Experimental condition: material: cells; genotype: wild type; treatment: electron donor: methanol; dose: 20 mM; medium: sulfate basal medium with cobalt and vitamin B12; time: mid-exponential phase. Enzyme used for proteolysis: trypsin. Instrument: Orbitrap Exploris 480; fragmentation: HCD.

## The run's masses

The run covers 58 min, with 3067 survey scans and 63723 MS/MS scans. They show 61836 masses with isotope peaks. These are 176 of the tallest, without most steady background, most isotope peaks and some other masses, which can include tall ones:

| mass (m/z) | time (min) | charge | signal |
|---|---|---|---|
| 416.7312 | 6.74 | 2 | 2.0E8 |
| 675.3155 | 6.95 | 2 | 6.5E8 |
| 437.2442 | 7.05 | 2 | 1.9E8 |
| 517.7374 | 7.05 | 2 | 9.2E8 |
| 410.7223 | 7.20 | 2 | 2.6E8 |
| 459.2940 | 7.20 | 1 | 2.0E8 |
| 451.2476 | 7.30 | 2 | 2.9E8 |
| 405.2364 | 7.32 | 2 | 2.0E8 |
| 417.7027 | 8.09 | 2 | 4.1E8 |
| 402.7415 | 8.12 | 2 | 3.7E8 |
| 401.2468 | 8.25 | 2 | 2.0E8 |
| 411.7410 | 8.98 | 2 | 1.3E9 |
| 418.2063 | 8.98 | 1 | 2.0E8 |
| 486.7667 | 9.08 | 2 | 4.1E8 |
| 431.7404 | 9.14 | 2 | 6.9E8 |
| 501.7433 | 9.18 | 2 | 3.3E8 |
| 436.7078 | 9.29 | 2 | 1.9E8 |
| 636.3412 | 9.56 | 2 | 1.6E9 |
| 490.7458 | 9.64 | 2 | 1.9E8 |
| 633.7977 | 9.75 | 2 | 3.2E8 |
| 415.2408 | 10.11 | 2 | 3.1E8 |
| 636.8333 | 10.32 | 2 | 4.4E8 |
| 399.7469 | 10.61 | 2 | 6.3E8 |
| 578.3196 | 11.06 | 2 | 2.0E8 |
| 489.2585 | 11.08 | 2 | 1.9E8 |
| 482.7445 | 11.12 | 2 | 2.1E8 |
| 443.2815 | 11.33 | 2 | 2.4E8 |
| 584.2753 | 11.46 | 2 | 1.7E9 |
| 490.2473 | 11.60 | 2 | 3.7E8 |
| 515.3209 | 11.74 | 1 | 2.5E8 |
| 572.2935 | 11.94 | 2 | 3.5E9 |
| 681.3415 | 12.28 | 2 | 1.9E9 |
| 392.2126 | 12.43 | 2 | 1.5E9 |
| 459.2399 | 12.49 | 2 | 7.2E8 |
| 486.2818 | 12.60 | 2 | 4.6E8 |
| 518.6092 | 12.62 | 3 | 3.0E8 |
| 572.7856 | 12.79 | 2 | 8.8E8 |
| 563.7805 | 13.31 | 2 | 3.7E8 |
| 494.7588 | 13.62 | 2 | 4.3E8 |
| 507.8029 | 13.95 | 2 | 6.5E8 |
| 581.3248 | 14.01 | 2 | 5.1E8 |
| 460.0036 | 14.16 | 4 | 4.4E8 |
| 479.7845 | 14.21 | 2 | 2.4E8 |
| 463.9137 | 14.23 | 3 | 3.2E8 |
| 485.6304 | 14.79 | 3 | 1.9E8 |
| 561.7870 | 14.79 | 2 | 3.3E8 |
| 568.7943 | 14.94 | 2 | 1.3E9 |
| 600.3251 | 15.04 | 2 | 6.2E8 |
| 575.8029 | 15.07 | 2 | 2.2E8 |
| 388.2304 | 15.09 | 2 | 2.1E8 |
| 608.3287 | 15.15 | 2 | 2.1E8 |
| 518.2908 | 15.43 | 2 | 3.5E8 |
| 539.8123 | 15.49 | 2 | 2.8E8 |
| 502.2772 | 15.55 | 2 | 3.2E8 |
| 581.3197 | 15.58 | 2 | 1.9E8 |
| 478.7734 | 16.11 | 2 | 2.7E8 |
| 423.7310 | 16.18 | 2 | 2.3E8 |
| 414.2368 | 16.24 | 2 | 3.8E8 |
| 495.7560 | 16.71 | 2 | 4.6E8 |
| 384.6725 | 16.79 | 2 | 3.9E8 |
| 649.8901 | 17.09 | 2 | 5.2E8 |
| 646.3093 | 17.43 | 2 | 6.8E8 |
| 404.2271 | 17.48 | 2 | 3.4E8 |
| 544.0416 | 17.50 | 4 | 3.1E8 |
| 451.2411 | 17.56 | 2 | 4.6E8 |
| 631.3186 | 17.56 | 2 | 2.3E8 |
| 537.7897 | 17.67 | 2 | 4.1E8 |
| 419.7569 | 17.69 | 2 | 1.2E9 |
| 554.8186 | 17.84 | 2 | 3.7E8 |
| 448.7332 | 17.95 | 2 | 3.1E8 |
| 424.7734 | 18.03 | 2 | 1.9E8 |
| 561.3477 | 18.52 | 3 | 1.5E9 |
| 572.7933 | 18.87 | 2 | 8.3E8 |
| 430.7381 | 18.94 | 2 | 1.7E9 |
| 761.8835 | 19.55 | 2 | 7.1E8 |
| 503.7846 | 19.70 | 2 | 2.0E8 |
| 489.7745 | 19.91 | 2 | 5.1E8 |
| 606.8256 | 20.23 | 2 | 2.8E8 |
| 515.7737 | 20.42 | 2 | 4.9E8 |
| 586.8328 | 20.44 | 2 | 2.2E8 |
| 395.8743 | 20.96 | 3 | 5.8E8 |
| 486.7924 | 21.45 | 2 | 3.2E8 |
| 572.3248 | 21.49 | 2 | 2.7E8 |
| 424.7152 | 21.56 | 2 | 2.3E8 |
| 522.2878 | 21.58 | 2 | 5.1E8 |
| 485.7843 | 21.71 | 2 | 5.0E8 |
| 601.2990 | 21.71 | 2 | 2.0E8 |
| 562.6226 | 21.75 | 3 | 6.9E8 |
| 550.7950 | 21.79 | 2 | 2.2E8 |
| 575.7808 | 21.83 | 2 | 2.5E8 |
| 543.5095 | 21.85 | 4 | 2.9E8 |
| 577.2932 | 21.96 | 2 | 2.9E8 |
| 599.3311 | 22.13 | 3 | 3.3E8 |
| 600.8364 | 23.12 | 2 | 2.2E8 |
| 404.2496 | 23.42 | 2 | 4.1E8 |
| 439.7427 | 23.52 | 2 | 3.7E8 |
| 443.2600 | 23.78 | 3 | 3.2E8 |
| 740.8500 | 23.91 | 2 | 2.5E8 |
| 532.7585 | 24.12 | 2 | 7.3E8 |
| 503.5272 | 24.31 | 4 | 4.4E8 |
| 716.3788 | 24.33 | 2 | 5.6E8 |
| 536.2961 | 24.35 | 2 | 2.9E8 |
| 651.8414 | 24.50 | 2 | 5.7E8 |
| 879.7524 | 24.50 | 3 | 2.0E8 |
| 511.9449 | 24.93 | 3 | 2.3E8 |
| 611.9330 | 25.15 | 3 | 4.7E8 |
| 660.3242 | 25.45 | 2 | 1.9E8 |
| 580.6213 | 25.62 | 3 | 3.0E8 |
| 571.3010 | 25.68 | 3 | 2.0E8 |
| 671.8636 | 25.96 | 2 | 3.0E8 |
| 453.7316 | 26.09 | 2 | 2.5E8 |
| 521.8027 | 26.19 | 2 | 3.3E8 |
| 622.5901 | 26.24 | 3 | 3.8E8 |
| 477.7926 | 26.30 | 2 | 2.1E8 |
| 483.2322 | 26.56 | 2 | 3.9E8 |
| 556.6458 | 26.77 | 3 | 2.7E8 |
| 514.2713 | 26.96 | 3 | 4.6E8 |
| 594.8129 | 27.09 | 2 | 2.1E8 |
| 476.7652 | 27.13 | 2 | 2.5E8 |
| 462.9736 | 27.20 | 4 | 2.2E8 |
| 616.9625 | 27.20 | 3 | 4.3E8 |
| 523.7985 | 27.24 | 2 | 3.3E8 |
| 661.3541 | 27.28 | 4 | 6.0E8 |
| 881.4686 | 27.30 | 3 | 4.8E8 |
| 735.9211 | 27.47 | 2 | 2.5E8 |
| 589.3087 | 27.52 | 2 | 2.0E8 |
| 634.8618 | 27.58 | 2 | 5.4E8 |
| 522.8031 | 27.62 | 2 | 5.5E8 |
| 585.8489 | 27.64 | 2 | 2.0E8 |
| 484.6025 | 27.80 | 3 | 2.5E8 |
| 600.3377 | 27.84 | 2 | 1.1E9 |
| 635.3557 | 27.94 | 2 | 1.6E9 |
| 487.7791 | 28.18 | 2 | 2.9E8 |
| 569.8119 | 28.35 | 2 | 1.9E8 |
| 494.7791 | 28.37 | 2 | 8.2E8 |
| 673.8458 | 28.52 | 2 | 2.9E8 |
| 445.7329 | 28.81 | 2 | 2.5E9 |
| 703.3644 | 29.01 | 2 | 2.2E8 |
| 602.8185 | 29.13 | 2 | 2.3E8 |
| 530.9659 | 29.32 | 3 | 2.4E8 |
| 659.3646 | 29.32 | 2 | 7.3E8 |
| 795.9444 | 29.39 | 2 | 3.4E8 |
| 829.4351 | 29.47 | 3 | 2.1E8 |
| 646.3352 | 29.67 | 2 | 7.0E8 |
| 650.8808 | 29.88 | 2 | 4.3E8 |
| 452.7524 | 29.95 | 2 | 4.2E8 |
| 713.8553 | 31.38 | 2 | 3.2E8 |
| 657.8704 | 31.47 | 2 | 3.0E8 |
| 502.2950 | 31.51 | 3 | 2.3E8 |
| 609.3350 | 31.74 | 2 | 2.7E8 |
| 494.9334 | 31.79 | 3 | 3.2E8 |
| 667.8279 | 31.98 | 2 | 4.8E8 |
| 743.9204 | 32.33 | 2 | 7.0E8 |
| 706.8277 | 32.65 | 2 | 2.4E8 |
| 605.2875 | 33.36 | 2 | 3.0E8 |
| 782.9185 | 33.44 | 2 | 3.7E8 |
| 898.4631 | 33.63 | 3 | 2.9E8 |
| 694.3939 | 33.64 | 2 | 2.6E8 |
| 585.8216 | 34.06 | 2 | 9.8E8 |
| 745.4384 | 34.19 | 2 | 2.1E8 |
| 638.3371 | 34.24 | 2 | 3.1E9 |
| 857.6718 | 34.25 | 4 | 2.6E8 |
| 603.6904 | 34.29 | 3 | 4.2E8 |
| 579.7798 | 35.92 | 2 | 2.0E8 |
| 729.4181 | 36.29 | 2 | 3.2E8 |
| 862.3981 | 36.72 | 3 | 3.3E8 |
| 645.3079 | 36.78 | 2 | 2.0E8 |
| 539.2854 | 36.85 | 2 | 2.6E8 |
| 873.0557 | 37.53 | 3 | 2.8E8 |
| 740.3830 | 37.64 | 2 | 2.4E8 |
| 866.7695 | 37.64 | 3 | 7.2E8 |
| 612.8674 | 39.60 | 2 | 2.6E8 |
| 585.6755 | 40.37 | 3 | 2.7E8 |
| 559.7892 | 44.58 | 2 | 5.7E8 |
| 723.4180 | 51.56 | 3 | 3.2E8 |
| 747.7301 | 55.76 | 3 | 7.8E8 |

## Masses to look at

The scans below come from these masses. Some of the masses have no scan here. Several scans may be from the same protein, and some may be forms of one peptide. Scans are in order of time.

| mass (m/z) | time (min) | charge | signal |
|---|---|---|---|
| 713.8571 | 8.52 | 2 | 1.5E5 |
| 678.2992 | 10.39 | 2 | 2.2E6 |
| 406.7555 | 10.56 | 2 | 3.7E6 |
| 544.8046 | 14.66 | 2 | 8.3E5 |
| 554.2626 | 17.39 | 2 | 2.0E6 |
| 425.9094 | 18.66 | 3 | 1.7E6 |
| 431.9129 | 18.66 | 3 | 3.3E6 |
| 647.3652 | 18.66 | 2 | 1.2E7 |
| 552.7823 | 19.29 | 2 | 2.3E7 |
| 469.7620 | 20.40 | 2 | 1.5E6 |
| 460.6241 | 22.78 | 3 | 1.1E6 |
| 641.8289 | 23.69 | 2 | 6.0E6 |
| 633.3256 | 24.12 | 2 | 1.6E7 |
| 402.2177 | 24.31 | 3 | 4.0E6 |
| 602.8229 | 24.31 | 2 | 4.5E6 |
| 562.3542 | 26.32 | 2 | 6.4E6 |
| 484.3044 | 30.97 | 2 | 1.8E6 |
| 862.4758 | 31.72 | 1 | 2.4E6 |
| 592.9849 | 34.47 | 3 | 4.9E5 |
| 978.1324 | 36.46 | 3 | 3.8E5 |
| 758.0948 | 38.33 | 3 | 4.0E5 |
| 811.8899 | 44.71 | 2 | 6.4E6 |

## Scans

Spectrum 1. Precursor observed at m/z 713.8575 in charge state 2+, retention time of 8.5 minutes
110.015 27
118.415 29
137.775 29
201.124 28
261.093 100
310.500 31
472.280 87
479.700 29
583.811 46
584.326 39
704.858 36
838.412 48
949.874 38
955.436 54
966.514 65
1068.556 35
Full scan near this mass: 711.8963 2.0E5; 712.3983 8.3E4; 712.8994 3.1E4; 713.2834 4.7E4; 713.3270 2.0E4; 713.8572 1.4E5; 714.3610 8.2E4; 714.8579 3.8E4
Fragment matches: 472.280 = y4 | 838.412 = y7 | 966.514 = y8 | 583.811 = y10^2+ | 261.093 = b2 | 955.436 = b8 | 704.858 = precursor-H2O^2+ | 201.124 = VT internal
Top hit: MEVTKDNHPVEK (fairly high)
Protein: NADH-quinone oxidoreductase subunit B (nuoB, A0A1M6KVK7, Desulfofundulus thermosubterraneus)

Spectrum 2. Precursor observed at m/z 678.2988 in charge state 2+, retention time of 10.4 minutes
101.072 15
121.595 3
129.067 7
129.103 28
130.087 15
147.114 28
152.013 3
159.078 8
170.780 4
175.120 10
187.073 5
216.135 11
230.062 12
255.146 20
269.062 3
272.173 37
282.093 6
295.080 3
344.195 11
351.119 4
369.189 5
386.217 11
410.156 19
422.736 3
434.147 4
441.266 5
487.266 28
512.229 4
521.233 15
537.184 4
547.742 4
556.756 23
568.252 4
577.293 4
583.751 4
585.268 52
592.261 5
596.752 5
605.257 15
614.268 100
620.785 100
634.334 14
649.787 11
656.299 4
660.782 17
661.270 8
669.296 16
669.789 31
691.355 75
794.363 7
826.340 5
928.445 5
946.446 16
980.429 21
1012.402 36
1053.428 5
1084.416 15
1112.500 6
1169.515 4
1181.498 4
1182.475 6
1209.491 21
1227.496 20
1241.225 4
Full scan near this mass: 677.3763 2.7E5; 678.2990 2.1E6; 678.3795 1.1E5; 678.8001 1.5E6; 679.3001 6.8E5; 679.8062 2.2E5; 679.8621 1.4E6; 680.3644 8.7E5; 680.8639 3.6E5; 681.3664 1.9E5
Fragment matches: -
Top hit: no peptide assigned

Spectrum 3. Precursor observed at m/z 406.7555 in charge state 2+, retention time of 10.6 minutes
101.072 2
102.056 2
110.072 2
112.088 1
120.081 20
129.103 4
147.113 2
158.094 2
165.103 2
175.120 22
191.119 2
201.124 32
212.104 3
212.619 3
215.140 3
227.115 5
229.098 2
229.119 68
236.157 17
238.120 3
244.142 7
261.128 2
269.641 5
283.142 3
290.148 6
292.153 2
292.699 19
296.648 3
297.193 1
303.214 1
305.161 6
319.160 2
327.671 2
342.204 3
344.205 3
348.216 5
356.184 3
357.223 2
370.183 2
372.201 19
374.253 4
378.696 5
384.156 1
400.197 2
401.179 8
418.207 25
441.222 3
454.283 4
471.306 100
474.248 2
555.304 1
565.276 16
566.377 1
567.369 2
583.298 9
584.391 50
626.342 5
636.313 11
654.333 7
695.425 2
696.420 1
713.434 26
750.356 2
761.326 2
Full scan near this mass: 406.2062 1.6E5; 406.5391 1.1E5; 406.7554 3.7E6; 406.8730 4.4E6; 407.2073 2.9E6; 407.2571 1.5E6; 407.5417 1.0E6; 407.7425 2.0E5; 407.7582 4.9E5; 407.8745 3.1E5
Fragment matches: 175.120 = y1 | 303.214 = y2 | 374.253 = y3 | 471.306 = y4 | 236.157 = y4^2+ | 584.391 = y5 | 292.699 = y5^2+ | 713.434 = y6 | 357.223 = y6^2+ | 229.119 = b2 | 342.204 = b3 | 158.094 = y1-NH3 | 454.283 = y4-NH3 | 567.369 = y5-NH3 | 695.425 = y6-H2O | 348.216 = y6-H2O^2+ | 201.124 = a2 | 297.193 = PAK internal | 102.056 = imm(E) | 112.088 = imm(R-NH3)
Top hit: VELPAKR (high)
Protein: aminomethyltransferase (gcvT, A0A4P6HPX5, Solidesulfovibrio carbinolicus)
Probably co-isolated: SRQPNAFQDR, 3+, precursor 406.87. Ions: 244.142 = b2 | 290.148 = y2 | 372.201 = b3 | 418.207 = y3 | 565.276 = y4 | 583.298 = b5 | 636.313 = y5 | 654.333 = b6 | 750.356 = y6

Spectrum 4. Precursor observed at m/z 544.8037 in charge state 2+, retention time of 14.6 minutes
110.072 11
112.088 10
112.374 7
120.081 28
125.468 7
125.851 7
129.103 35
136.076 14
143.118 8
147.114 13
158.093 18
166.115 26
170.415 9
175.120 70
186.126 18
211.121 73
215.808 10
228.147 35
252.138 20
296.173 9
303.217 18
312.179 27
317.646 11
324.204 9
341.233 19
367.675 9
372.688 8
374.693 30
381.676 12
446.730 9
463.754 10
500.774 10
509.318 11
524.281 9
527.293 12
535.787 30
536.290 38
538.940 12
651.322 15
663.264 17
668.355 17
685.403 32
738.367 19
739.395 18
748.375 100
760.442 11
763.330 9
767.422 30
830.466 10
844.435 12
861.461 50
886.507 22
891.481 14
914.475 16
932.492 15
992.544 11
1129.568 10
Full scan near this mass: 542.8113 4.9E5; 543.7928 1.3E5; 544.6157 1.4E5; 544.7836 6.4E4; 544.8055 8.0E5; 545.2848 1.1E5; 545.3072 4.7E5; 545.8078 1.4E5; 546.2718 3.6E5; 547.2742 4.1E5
Fragment matches: 175.120 = y1 | 651.322 = y6 | 748.375 = y7 | 374.693 = y7^2+ | 861.461 = y8 | 228.147 = b2 | 341.233 = b3 | 509.318 = b5 | 767.422 = b8 | 914.475 = b9 | 158.093 = y1-NH3 | 317.646 = y6-NH3^2+ | 844.435 = y8-NH3 | 500.774 = y9-NH3^2+ | 211.121 = b2-NH3 | 324.204 = b3-NH3 | 536.290 = precursor-NH3^2+ | 112.088 = imm(R-NH3) | 120.081 = imm(F)
Top hit: ARLPAGSNFR (high)
Protein: aminomethyltransferase (gcvT, A0A4P6HPX5, Solidesulfovibrio carbinolicus)

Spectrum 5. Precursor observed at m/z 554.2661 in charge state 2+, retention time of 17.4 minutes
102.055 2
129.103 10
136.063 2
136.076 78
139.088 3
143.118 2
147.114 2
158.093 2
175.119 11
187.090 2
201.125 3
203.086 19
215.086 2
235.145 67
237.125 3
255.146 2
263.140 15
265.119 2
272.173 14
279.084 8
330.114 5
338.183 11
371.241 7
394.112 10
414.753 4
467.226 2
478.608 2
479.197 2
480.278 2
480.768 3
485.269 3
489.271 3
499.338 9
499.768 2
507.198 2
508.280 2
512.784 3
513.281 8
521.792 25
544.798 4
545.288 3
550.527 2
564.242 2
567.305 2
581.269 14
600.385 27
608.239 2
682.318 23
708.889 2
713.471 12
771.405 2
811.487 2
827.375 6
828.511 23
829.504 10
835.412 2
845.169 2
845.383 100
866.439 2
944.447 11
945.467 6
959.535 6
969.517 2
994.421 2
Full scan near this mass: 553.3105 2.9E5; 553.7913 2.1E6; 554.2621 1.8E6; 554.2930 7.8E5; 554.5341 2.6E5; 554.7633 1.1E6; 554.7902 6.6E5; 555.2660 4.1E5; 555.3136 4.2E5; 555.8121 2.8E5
Fragment matches: 175.119 = y1 | 338.183 = y2 | 467.226 = y3 | 581.269 = y4 | 682.318 = y5 | 845.383 = y6 | 944.447 = y7 | 263.140 = b2 | 158.093 = y1-NH3 | 564.242 = y4-NH3 | 827.375 = y6-H2O | 235.145 = a2 | 237.125 = YT-CO internal | 265.119 = YT internal | 102.055 = imm(E) | 136.076 = imm(Y)
Top hit: YVYTNEYR (fairly high)
Protein: Regulatory P domain of subtilisin-like proprotein convertase (C3Y92_05535, A0A4V0YQL6, Solidesulfovibrio carbinolicus)
Probably co-isolated: M[Oxidation]MDITKVPR, 2+, precursor 553.79. Ions: 272.173 = y2 | 279.084 = b2 | 371.241 = y3 | 394.112 = b3 | 499.338 = y4 | 507.198 = b4 | 600.385 = y5 | 713.471 = y6 | 835.412 = b7 | 959.535 = y8

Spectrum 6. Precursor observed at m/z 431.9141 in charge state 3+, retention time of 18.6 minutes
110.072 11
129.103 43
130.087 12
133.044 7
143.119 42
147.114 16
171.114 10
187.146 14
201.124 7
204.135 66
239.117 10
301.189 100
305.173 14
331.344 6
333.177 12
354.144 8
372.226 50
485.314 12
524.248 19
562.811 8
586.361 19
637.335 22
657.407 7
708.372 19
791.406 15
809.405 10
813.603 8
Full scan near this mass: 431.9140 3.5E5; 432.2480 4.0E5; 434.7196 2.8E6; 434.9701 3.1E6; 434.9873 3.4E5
Fragment matches: 147.114 = y1 | 204.135 = y2 | 301.189 = y3 | 372.226 = y4 | 485.314 = y5 | 586.361 = y6 | 171.114 = b2 | 524.248 = b5 | 637.335 = b6 | 708.372 = b7 | 129.103 = y1-H2O | 130.087 = y1-NH3 | 791.406 = b8-H2O | 143.119 = a2 | 201.124 = VT internal | 239.117 = TH internal | 354.144 = THD internal | 110.072 = imm(H)
Top hit: AVTHDLATLAPGK (high)
Protein: aminomethyltransferase (gcvT, A0A4P6HPX5, Solidesulfovibrio carbinolicus)

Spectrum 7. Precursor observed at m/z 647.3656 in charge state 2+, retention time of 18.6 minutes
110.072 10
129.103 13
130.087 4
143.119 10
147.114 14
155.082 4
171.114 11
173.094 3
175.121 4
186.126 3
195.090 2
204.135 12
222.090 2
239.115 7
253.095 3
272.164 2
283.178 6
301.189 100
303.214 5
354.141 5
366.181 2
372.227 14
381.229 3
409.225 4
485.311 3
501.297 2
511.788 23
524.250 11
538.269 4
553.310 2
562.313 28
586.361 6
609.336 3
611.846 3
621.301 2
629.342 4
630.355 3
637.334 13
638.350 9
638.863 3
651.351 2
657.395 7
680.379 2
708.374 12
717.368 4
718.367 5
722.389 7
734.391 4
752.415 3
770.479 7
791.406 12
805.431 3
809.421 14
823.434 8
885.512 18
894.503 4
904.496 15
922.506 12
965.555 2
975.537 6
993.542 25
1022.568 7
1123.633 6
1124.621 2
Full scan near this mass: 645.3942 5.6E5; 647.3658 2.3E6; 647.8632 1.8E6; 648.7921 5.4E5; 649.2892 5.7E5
Same neutral mass as scan 6, in a different charge state and at about the same time. Shared peaks include that scan's b6, b7, y1, y2, y3, y4, y5 and y6.
Fragment matches: 147.114 = y1 | 204.135 = y2 | 301.189 = y3 | 372.227 = y4 | 485.311 = y5 | 586.361 = y6 | 657.395 = y7 | 770.479 = y8 | 885.512 = y9 | 1022.568 = y10 | 511.788 = y10^2+ | 562.313 = y11^2+ | 611.846 = y12^2+ | 171.114 = b2 | 272.164 = b3 | 409.225 = b4 | 524.250 = b5 | 637.334 = b6 | 708.374 = b7 | 809.421 = b8 | 922.506 = b9 | 993.542 = b10 | 129.103 = y1-H2O | 130.087 = y1-NH3 | 186.126 = y2-H2O | 283.178 = y3-H2O | 553.310 = y11-H2O^2+ | 791.406 = b8-H2O | 904.496 = b9-H2O | 975.537 = b10-H2O | 143.119 = a2 | 381.229 = a4 | 609.336 = a6 | 680.379 = a7 | 155.082 = PG internal | 173.094 = AT internal | 239.115 = TH internal | 253.095 = HD internal | 354.141 = THD internal | 366.181 = HDL internal | 110.072 = imm(H)
Top hit: AVTHDLATLAPGK (high)
Protein: aminomethyltransferase (gcvT, A0A4P6HPX5, Solidesulfovibrio carbinolicus)

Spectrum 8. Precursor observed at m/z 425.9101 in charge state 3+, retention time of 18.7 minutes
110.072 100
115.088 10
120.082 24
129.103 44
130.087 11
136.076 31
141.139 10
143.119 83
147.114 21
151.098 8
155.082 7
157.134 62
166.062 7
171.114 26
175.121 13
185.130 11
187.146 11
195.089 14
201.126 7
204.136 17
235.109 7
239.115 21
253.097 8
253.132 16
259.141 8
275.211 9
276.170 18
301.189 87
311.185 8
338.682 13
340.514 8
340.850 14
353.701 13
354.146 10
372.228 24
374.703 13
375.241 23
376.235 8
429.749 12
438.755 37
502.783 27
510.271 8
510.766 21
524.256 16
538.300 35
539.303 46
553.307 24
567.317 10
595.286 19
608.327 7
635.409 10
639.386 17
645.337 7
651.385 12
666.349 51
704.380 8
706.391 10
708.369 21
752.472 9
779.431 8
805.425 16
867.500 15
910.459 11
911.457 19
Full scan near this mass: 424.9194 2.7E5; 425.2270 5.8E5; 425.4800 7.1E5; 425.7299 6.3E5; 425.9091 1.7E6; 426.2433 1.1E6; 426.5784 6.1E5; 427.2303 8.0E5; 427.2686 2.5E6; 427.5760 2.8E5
Against scan 7, the neutral mass is about 18.01 Da lighter. Shared peaks include that scan's b2, b7, y1, y2, y3 and y4. Shifted by that mass, divided by the ion's charge: that scan's y7 to 639.386, y8 to 752.472, y9 to 867.500, y10^2+ to 502.783, y11^2+ to 553.307.
Fragment matches: 147.114 = y1 | 204.136 = y2 | 301.189 = y3 | 151.098 = y3^2+ | 372.228 = y4 | 639.386 = y7 | 752.472 = y8 | 867.500 = y9 | 502.783 = y10^2+ | 553.307 = y11^2+ | 171.114 = b2 | 708.369 = b7 | 129.103 = y1-H2O | 130.087 = y1-NH3 | 143.119 = a2 | 110.072 = imm(H)
Top hit: AVTHDLAT[Dehydrated]LAPGK (fairly high)
Protein: aminomethyltransferase (gcvT, A0A4P6HPX5, Solidesulfovibrio carbinolicus)

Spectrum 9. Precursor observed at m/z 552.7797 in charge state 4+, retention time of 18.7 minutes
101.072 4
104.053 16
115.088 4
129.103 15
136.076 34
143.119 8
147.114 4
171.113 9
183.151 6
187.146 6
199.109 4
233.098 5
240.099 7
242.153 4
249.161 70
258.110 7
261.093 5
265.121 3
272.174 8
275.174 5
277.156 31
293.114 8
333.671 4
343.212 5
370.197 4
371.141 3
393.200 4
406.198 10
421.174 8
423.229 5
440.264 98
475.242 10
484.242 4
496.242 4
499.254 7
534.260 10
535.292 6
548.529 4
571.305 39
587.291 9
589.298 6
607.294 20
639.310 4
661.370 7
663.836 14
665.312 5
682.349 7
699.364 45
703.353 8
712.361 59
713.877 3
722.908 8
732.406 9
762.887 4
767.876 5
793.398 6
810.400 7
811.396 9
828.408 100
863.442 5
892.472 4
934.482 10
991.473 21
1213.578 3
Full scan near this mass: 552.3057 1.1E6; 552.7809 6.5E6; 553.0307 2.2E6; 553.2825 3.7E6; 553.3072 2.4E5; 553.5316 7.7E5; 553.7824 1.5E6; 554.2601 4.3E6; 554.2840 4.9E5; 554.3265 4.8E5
Fragment matches: 147.114 = y1 | 275.174 = y3 | 499.254 = y8^2+ | 1213.578 = y10 | 607.294 = y10^2+ | 663.836 = y11^2+ | 712.361 = y12^2+ | 475.242 = y12^3+ | 762.887 = y13^2+ | 261.093 = b2 | 587.291 = b5 | 393.200 = b7^2+ | 129.103 = y1-H2O | 703.353 = y12-H2O^2+ | 333.671 = b6-H2O^2+ | 233.098 = a2 | 548.529 = precursor-NH3^4+ | 104.053 = imm(M)
Top hit: MEKPTPTPLTDWNREHGAK (high)
Protein: aminomethyltransferase (gcvT, A0A4P6HPX5, Solidesulfovibrio carbinolicus)
Probably co-isolated: LYEQMPAPR, 2+, precursor 552.78. Ions: 272.174 = y2 | 277.156 = b2 | 343.212 = y3 | 406.198 = b3 | 440.264 = y4 | 534.260 = b4 | 571.305 = y5 | 699.364 = y6 | 828.408 = y7 | 991.473 = y8

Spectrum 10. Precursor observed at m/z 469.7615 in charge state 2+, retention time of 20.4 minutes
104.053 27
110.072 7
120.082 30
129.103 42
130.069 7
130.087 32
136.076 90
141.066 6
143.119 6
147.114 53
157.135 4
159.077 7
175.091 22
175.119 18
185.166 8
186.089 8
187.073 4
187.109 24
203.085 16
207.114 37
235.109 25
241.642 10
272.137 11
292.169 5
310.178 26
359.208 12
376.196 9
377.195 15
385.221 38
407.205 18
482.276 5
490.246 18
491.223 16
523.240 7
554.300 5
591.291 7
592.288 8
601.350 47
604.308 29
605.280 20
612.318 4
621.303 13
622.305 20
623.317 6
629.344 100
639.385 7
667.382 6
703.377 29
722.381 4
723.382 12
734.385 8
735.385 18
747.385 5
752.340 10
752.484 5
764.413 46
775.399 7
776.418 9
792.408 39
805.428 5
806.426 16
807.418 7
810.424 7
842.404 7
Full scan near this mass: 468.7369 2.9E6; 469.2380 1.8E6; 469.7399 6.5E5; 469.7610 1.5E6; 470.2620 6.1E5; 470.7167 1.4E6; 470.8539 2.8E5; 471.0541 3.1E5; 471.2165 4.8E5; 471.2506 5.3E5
Fragment matches: 147.114 = y1 | 310.178 = y2 | 554.300 = y4 | 667.382 = y5 | 272.137 = b2 | 385.221 = b3 | 482.276 = b4 | 241.642 = b4^2+ | 629.344 = b5 | 792.408 = b6 | 129.103 = y1-H2O | 130.087 = y1-NH3 | 292.169 = y2-H2O | 612.318 = b5-NH3 | 601.350 = a5 | 764.413 = a6 | 120.082 = imm(F) | 136.076 = imm(Y)
Top hit: RDLPFYK (fairly high)
Protein: aminomethyltransferase (gcvT, A0A4P6HPX5, Solidesulfovibrio carbinolicus)

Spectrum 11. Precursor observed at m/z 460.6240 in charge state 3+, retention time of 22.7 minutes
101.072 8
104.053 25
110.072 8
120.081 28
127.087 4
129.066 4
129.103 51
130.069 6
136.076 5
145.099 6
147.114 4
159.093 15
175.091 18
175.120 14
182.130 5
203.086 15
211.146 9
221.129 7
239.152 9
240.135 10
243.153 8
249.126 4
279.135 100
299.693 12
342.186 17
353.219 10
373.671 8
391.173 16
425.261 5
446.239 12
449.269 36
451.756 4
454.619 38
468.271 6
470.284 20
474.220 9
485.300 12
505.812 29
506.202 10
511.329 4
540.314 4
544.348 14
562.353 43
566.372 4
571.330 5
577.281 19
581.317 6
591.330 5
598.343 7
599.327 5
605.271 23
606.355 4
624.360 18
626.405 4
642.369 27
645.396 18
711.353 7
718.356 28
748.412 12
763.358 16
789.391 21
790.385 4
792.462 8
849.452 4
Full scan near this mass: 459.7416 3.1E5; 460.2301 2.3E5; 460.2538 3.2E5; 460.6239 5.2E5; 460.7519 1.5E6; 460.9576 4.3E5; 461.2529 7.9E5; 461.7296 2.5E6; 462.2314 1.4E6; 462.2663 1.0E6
Fragment matches: 175.120 = y1 | 485.300 = y4 | 243.153 = y4^2+ | 299.693 = y5^2+ | 449.269 = y8^2+ | 505.812 = y9^2+ | 562.353 = y10^2+ | 626.405 = y11^2+ | 468.271 = y4-NH3 | 239.152 = b2-H2O | 240.135 = b2-NH3 | 120.081 = b2-H2O^2+ | 353.219 = b3-NH3 | 101.072 = a1 | 454.619 = precursor-H2O^3+
Top hit: QKLIGLEIPGRR (high)
Protein: aminomethyltransferase (gcvT, A0A4P6HPX5, Solidesulfovibrio carbinolicus)

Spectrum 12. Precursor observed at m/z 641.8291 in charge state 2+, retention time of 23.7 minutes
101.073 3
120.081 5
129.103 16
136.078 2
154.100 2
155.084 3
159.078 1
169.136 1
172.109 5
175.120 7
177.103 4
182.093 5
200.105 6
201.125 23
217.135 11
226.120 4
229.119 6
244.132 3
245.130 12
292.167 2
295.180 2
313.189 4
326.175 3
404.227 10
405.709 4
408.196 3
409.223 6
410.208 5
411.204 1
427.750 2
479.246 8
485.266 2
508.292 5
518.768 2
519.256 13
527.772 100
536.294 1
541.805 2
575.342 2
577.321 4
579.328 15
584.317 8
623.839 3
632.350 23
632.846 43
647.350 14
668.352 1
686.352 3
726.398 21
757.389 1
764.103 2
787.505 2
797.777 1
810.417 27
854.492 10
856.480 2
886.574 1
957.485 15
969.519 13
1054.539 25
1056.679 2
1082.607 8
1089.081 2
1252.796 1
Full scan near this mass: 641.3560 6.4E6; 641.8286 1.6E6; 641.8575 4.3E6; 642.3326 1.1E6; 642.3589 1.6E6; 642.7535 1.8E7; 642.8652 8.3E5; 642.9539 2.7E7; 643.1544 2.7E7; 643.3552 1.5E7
Fragment matches: 175.120 = y1 | 404.227 = y4 | 519.256 = y5 | 647.350 = y6 | 810.417 = y7 | 405.709 = y7^2+ | 957.485 = y8 | 479.246 = y8^2+ | 1054.539 = y9 | 527.772 = y9^2+ | 584.317 = y10^2+ | 229.119 = b2 | 326.175 = b3 | 518.768 = y9-H2O^2+ | 201.125 = a2 | 159.078 = GT internal | 217.135 = PF-CO internal | 244.132 = KD internal | 245.130 = PF internal | 292.167 = YK internal | 408.196 = PFY internal | 536.294 = PFYK internal | 120.081 = imm(F) | 136.078 = imm(Y)
Top hit: DLPFYKDGTAR (high)
Protein: aminomethyltransferase (gcvT, A0A4P6HPX5, Solidesulfovibrio carbinolicus)
Probably co-isolated: QALDKFAVAYR, 2+, precursor 641.36. Ions: 200.105 = b2 | 313.189 = b3 | 409.223 = y3 | 508.292 = y4 | 579.328 = y5 | 726.398 = y6 | 854.492 = y7 | 969.519 = y8 | 1082.607 = y9

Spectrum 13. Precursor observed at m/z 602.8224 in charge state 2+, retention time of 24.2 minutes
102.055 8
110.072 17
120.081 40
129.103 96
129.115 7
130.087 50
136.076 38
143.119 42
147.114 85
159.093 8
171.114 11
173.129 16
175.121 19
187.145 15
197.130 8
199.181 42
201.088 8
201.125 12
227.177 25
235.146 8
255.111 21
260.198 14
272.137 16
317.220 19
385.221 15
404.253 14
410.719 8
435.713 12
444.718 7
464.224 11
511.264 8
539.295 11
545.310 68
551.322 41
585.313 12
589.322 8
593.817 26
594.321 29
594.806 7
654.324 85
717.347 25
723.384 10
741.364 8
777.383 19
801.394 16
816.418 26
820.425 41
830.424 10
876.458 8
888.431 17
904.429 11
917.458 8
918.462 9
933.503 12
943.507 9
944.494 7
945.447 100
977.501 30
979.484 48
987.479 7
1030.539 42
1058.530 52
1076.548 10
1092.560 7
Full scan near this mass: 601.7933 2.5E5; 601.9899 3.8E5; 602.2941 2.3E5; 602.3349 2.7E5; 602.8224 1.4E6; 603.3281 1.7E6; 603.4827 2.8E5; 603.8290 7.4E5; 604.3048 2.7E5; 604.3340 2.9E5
Fragment matches: 147.114 = y1 | 260.198 = y2 | 317.220 = y3 | 404.253 = y4 | 551.322 = y5 | 820.425 = y8 | 410.719 = y8^2+ | 933.503 = y9 | 545.310 = y10^2+ | 272.137 = b2 | 385.221 = b3 | 539.295 = b5 | 654.324 = b6 | 801.394 = b7 | 888.431 = b8 | 444.718 = b8^2+ | 945.447 = b9 | 1058.530 = b10 | 129.103 = y1-H2O | 130.087 = y1-NH3 | 255.111 = b2-NH3 | 435.713 = b8-H2O^2+ | 464.224 = b9-H2O^2+ | 917.458 = a9 | 1030.539 = a10 | 593.817 = precursor-H2O^2+ | 143.119 = GL-CO internal | 171.114 = GL internal | 120.081 = imm(F) | 129.115 = imm(R) | 594.321 = precursor-H2O^2+ iso1 | 918.462 = a9 iso1
Top hit: DRLPGDFSGLK (high)
Protein: aminomethyltransferase (gcvT, A0A4P6HPX5, Solidesulfovibrio carbinolicus)

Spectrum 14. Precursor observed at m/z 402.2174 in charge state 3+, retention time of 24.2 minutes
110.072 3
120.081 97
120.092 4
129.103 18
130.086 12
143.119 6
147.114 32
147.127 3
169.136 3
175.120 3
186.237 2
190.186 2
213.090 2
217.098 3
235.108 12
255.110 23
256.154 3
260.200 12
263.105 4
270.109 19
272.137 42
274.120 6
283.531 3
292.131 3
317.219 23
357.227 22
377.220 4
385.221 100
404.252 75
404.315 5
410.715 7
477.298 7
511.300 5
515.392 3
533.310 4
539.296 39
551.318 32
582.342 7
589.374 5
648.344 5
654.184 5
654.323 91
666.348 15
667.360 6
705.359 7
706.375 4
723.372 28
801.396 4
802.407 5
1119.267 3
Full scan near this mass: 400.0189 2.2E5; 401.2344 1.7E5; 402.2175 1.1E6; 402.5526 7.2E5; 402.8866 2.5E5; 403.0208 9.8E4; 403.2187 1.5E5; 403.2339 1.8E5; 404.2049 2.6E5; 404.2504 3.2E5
The same neutral mass as scan 13, at another charge and at about the same time. Recurring here: that scan's b6, b7, y1, y2, y3, y4, y5 and y8^2+.
Fragment matches: 147.114 = y1 | 260.200 = y2 | 317.219 = y3 | 404.252 = y4 | 551.318 = y5 | 666.348 = y6 | 723.372 = y7 | 410.715 = y8^2+ | 272.137 = b2 | 385.221 = b3 | 539.296 = b5 | 654.323 = b6 | 801.396 = b7 | 129.103 = y1-H2O | 130.086 = y1-NH3 | 533.310 = y5-H2O | 648.344 = y6-H2O | 705.359 = y7-H2O | 802.407 = y8-H2O | 255.110 = b2-NH3 | 357.227 = a3 | 511.300 = a5 | 217.098 = FS-H2O internal | 235.108 = FS internal | 263.105 = DF internal | 270.109 = PGD internal | 274.120 = FSG-H2O internal | 292.131 = FSG internal | 120.081 = imm(F)
Top hit: DRLPGDFSGLK (high)
Protein: aminomethyltransferase (gcvT, A0A4P6HPX5, Solidesulfovibrio carbinolicus)

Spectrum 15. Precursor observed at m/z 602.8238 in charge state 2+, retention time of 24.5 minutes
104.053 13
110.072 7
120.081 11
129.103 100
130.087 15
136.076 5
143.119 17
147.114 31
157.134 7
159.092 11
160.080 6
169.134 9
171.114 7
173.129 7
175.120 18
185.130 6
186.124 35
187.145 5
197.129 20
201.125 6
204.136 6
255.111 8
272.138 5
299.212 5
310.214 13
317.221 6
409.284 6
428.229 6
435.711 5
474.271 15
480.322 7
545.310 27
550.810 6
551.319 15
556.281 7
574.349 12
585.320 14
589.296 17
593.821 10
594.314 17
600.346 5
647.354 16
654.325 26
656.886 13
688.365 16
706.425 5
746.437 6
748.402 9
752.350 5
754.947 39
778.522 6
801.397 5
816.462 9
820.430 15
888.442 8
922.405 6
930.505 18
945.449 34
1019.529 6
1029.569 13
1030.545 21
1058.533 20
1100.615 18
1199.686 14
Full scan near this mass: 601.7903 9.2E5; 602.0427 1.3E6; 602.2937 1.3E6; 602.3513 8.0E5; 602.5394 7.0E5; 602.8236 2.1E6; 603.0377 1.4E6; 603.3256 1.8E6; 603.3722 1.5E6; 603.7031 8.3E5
The same neutral mass as scan 14, at another charge and at about the same time. Shared peaks include scan 14's b2, b6, b7, y1, y3 and y5.
Fragment matches: 147.114 = y1 | 317.221 = y3 | 551.319 = y5 | 820.430 = y8 | 545.310 = y10^2+ | 272.138 = b2 | 654.325 = b6 | 801.397 = b7 | 945.449 = b9 | 1058.533 = b10 | 129.103 = y1-H2O | 130.087 = y1-NH3 | 255.111 = b2-NH3 | 435.711 = b8-H2O^2+ | 1030.545 = a10 | 593.821 = precursor-H2O^2+ | 594.314 = precursor-NH3^2+ | 120.081 = imm(F)
Top hit: DRLPGDFSGLK (high)
Protein: aminomethyltransferase (gcvT, A0A4P6HPX5, Solidesulfovibrio carbinolicus)
Probably co-isolated: LGKPVIVAVNKVDGLER, 3+, precursor 603.03. Ions: 171.114 = b2 | 175.120 = y1 | 299.212 = b3 | 474.271 = y4 | 589.296 = y5 | 688.365 = y6 | 778.522 = b8 | 816.462 = y7 | 930.505 = y8 | 1029.569 = y9 | 1100.615 = y10 | 1199.686 = y11

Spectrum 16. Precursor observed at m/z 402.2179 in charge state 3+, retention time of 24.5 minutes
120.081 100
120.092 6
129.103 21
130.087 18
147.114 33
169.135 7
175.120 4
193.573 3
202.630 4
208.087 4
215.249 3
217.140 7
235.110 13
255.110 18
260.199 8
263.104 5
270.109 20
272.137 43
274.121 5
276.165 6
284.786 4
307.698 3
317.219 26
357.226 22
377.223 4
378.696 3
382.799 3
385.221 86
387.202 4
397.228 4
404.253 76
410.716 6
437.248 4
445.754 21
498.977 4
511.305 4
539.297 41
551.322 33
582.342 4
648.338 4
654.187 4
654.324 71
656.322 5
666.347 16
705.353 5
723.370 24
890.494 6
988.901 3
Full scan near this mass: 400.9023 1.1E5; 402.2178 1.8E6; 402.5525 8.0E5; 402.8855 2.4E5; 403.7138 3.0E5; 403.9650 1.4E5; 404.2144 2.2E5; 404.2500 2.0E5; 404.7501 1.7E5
Same neutral mass as scan 15, at another charge and at about the same time. Shared peaks include that scan's b2, b6, y1, y3 and y5.
Fragment matches: 147.114 = y1 | 260.199 = y2 | 317.219 = y3 | 404.253 = y4 | 202.630 = y4^2+ | 551.322 = y5 | 276.165 = y5^2+ | 666.347 = y6 | 723.370 = y7 | 410.716 = y8^2+ | 272.137 = b2 | 385.221 = b3 | 539.297 = b5 | 654.324 = b6 | 129.103 = y1-H2O | 130.087 = y1-NH3 | 648.338 = y6-H2O | 705.353 = y7-H2O | 255.110 = b2-NH3 | 357.226 = a3 | 511.305 = a5 | 235.110 = FS internal | 263.104 = DF internal | 270.109 = PGD internal | 120.081 = imm(F)
Top hit: DRLPGDFSGLK (high)
Protein: aminomethyltransferase (gcvT, A0A4P6HPX5, Solidesulfovibrio carbinolicus)

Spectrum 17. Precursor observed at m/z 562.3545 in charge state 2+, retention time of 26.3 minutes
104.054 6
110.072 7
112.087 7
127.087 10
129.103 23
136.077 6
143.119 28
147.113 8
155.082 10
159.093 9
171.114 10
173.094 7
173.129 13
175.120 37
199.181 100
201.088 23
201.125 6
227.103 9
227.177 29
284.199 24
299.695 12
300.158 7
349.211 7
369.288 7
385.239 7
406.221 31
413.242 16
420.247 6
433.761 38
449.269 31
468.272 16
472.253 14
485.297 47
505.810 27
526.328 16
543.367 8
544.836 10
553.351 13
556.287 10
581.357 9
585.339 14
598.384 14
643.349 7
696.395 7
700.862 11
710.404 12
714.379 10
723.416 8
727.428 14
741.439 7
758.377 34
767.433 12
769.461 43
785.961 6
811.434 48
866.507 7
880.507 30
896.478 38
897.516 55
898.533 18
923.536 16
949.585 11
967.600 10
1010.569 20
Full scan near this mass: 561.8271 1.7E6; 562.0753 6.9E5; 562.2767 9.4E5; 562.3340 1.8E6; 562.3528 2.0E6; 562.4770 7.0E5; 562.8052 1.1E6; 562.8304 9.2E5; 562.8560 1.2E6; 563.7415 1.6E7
Relative to scan 11, the neutral mass is about 256.16 Da lighter. The peaks in common include that scan's y1, y4, y5^2+, y8^2+ and y9^2+.
Fragment matches: 175.120 = y1 | 485.297 = y4 | 598.384 = y5 | 299.695 = y5^2+ | 727.428 = y6 | 449.269 = y8^2+ | 505.810 = y9^2+ | 227.177 = b2 | 284.199 = b3 | 526.328 = b5 | 949.585 = b9 | 468.272 = y4-NH3 | 581.357 = y5-NH3 | 710.404 = y6-NH3 | 880.507 = y8-NH3 | 199.181 = a2 | 553.351 = precursor-H2O^2+ | 127.087 = PG-CO internal | 143.119 = IG-CO internal | 155.082 = PG internal | 171.114 = IG internal | 300.158 = GLE internal | 413.242 = IGLE internal | 112.087 = imm(R-NH3)
Top hit: LIGLEIPGRR (high)
Protein: aminomethyltransferase (gcvT, A0A4P6HPX5, Solidesulfovibrio carbinolicus)
Probably co-isolated: LSGPPEAILAR, 2+, precursor 562.33. Ions: 201.125 = b2 | 543.367 = y5 | 769.461 = y7 | 923.536 = y9 | 1010.569 = y10

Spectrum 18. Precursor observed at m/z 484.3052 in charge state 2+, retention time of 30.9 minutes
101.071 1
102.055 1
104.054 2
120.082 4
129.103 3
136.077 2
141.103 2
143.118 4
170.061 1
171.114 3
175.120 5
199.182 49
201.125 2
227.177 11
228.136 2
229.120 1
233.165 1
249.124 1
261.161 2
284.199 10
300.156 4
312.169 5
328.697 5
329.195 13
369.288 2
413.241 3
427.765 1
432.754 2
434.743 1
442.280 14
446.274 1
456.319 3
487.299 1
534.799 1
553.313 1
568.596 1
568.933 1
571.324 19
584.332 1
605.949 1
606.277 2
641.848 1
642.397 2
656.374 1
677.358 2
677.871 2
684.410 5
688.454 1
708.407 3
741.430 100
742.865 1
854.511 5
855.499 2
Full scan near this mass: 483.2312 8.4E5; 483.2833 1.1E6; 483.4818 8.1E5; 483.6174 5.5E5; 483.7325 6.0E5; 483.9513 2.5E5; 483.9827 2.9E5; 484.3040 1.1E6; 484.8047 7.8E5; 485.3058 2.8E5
Relative to scan 17, this peptide measures about 156.10 Da lighter. The peaks in common include scan 17's b2, b3 and y1. Shifted by that mass, divided by the ion's charge: scan 17's y4 to 329.195 (y3 here), y5 to 442.280 (y4 here), y6 to 571.324 (y5 here), y9^2+ to 427.765 (y8^2+ here).
Fragment matches: 175.120 = y1 | 329.195 = y3 | 442.280 = y4 | 571.324 = y5 | 684.410 = y6 | 741.430 = y7 | 854.511 = y8 | 427.765 = y8^2+ | 227.177 = b2 | 284.199 = b3 | 312.169 = y3-NH3 | 553.313 = y5-H2O | 199.182 = a2 | 143.118 = IG-CO internal | 171.114 = IG internal | 300.156 = GLE internal | 413.241 = IGLE internal | 102.055 = imm(E)
Top hit: LIGLEIPGR (high)
Protein: aminomethyltransferase (gcvT, A0A4P6HPX5, Solidesulfovibrio carbinolicus)

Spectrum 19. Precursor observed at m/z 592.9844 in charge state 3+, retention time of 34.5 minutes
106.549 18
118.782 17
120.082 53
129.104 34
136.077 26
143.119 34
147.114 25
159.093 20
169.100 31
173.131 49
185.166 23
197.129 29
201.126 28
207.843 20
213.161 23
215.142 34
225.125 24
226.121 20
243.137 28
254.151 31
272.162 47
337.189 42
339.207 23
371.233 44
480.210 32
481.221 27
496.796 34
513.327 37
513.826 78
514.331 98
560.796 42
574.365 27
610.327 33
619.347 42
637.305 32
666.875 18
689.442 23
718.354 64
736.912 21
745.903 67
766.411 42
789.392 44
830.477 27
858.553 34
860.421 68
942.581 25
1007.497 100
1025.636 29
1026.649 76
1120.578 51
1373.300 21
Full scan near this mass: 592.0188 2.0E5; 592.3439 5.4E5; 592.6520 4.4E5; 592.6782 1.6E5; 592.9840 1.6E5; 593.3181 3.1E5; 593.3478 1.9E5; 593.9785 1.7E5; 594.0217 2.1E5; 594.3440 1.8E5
Fragment matches: 147.114 = y1 | 718.354 = y6 | 789.392 = y7 | 860.421 = y8 | 1007.497 = y9 | 1120.578 = y10 | 560.796 = y10^2+ | 610.327 = y11^2+ | 666.875 = y12^2+ | 745.903 = y14^2+ | 129.104 = y1-H2O | 736.912 = y14-H2O^2+ | 254.151 = LGT-H2O internal | 272.162 = LGT internal | 371.233 = GTIV internal | 120.082 = imm(F)
Top hit: DGLGTIVIFAAGNDREK at M+1 (high)
Protein: Regulatory P domain of subtilisin-like proprotein convertase (C3Y92_05535, A0A4V0YQL6, Solidesulfovibrio carbinolicus)

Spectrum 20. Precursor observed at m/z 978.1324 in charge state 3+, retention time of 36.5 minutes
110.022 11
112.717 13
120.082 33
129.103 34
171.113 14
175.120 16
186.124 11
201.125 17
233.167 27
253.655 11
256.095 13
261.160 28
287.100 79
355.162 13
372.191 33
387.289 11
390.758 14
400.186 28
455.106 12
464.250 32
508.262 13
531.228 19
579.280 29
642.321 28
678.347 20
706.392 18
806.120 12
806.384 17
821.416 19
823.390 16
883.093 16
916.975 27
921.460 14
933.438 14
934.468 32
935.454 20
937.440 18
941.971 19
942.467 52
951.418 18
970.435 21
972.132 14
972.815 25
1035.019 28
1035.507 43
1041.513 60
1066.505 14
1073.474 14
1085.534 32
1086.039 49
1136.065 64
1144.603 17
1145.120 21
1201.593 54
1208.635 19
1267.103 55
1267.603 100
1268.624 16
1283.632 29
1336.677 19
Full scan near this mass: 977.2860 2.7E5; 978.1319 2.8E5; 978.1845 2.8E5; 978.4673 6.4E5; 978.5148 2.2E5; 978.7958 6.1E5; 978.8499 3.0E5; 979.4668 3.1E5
Fragment matches: 175.120 = y1 | 508.262 = y4 | 706.392 = y6 | 821.416 = y7 | 1041.513 = y9 | 1283.632 = y12 | 642.321 = y12^2+ | 941.971 = y18^2+ | 1035.019 = y19^2+ | 1085.534 = y20^2+ | 1136.065 = y21^2+ | 1201.593 = y22^2+ | 1267.103 = y23^2+ | 287.100 = b3 | 400.186 = b4 | 531.228 = b5 | 1208.635 = y11-H2O | 937.440 = b18-H2O^2+ | 372.191 = a4 | 972.132 = precursor-H2O^3+ | 186.124 = GK internal | 120.082 = imm(F) | 1086.039 = y20^2+ iso1 | 1267.603 = y23^2+ iso1
Top hit: GNDIMMTTWGKDALDGGKGYDVVGFER (fairly high)
Protein: Regulatory P domain of subtilisin-like proprotein convertase (C3Y92_05535, A0A4V0YQL6, Solidesulfovibrio carbinolicus)
Probably co-isolated: FLEQQNQVLQTKWELLQQVDTSTR, 3+, precursor 978.18. Ions: 261.160 = b2 | 464.250 = y4 | 579.280 = y5 | 678.347 = y6 | 934.468 = y8

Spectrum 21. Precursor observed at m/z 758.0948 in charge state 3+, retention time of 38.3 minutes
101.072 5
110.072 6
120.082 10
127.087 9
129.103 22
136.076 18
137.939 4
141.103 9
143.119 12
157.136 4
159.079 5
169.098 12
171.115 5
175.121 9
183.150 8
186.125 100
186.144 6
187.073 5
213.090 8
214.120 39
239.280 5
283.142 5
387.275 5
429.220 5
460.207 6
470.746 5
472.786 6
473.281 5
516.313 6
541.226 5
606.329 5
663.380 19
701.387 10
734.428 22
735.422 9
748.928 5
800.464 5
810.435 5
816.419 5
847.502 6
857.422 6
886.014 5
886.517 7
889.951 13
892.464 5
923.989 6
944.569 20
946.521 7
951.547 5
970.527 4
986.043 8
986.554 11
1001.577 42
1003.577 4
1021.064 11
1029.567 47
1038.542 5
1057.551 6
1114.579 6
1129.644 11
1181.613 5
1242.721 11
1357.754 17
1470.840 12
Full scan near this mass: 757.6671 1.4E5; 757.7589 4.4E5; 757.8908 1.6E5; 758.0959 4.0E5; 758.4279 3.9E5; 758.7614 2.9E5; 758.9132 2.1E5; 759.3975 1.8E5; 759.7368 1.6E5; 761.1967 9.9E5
Fragment matches: 175.121 = y1 | 387.275 = y3 | 516.313 = y4 | 663.380 = y5 | 734.428 = y6 | 847.502 = y7 | 944.569 = y8 | 472.786 = y8^2+ | 1001.577 = y9 | 1129.644 = y10 | 1242.721 = y11 | 1357.754 = y12 | 1470.840 = y13 | 886.014 = y16^2+ | 986.043 = y18^2+ | 1029.567 = y19^2+ | 214.120 = b2 | 1021.064 = y19-NH3^2+ | 283.142 = b3-H2O | 186.125 = a2 | 159.079 = SA internal | 101.072 = imm(Q) | 120.082 = imm(F) | 886.517 = y16^2+ iso1
Top hit: NVSAETAKIDLQGPLAFEVLR at M+1 (fairly high)
Protein: aminomethyltransferase (gcvT, A0A4P6HPX5, Solidesulfovibrio carbinolicus)

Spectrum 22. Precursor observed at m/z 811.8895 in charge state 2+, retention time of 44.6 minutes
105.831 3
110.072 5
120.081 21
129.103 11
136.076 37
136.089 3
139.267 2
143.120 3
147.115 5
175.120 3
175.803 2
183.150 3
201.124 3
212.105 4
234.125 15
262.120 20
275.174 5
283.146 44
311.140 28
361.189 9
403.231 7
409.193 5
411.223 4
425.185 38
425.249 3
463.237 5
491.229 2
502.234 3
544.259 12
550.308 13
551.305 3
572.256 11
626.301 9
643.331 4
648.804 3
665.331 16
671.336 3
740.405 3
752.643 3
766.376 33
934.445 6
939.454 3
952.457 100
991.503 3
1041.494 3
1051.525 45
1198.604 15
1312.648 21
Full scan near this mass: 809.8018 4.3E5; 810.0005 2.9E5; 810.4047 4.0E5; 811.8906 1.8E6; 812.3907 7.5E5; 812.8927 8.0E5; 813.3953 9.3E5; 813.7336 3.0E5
Fragment matches: 147.115 = y1 | 275.174 = y3 | 403.231 = y4 | 550.308 = y5 | 665.331 = y6 | 766.376 = y7 | 952.457 = y8 | 1051.525 = y9 | 1198.604 = y10 | 1312.648 = y11 | 311.140 = b2 | 425.185 = b3 | 572.256 = b4 | 671.336 = b5 | 129.103 = y1-H2O | 201.124 = y2-NH3 | 934.445 = y8-H2O | 283.146 = a2 | 544.259 = a4 | 643.331 = a5 | 234.125 = FN-CO internal | 262.120 = FN internal | 361.189 = NFV internal | 409.193 = FNF internal | 502.234 = VWTD internal | 120.081 = imm(F) | 136.076 = imm(Y)
Top hit: YFNFVWTDFQGAK (high)
Protein: aminomethyltransferase (gcvT, A0A4P6HPX5, Solidesulfovibrio carbinolicus)

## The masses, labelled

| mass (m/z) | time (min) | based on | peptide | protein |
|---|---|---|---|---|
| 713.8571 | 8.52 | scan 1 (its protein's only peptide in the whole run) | MEVTKDNHPVEK | nuoB (rests on one peptide) |
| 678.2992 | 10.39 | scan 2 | unknown | - |
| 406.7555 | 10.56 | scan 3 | VELPAKR | gcvT |
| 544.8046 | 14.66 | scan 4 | ARLPAGSNFR | gcvT |
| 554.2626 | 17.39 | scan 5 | YVYTNEYR | Regulatory P domain of subtilisin-like proprotein convertase (A0A4V0YQL6) |
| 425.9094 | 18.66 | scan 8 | AVTHDLAT[Dehydrated]LAPGK | gcvT |
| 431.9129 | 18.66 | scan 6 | AVTHDLATLAPGK | gcvT |
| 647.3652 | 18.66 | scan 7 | AVTHDLATLAPGK | gcvT |
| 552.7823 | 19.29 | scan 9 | MEKPTPTPLTDWNREHGAK | gcvT |
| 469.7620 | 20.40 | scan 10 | RDLPFYK | gcvT |
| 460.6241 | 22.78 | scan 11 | QKLIGLEIPGRR | gcvT |
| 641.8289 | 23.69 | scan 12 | DLPFYKDGTAR | gcvT |
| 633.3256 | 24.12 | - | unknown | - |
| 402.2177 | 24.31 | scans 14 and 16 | DRLPGDFSGLK | gcvT |
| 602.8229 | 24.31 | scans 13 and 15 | DRLPGDFSGLK | gcvT |
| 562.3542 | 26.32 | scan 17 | LIGLEIPGRR | gcvT |
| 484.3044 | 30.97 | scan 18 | LIGLEIPGR | gcvT |
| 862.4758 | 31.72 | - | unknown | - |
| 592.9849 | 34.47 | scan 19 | DGLGTIVIFAAGNDREK at M+1 | Regulatory P domain of subtilisin-like proprotein convertase (A0A4V0YQL6) |
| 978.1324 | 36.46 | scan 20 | GNDIMMTTWGKDALDGGKGYDVVGFER | Regulatory P domain of subtilisin-like proprotein convertase (A0A4V0YQL6) |
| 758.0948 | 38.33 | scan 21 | NVSAETAKIDLQGPLAFEVLR at M+1 | gcvT |
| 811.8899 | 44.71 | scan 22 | YFNFVWTDFQGAK | gcvT |

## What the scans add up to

- Scans 3, 4, 6, 7, 8, 9, 10, 11, 12, 13, 14, 15, 16, 17, 18, 21 and 22: 12 peptides of aminomethyltransferase (gcvT, A0A4P6HPX5, Solidesulfovibrio carbinolicus). These scans cover residues 1-19, 71-83, 128-182, 274-285 and 339-357 of its 362 residues.
- Scans 5, 19 and 20: 3 peptides of Regulatory P domain of subtilisin-like proprotein convertase (C3Y92_05535, A0A4V0YQL6, Solidesulfovibrio carbinolicus). These scans cover residues 184-200, 521-528 and 609-635 of its 696 residues.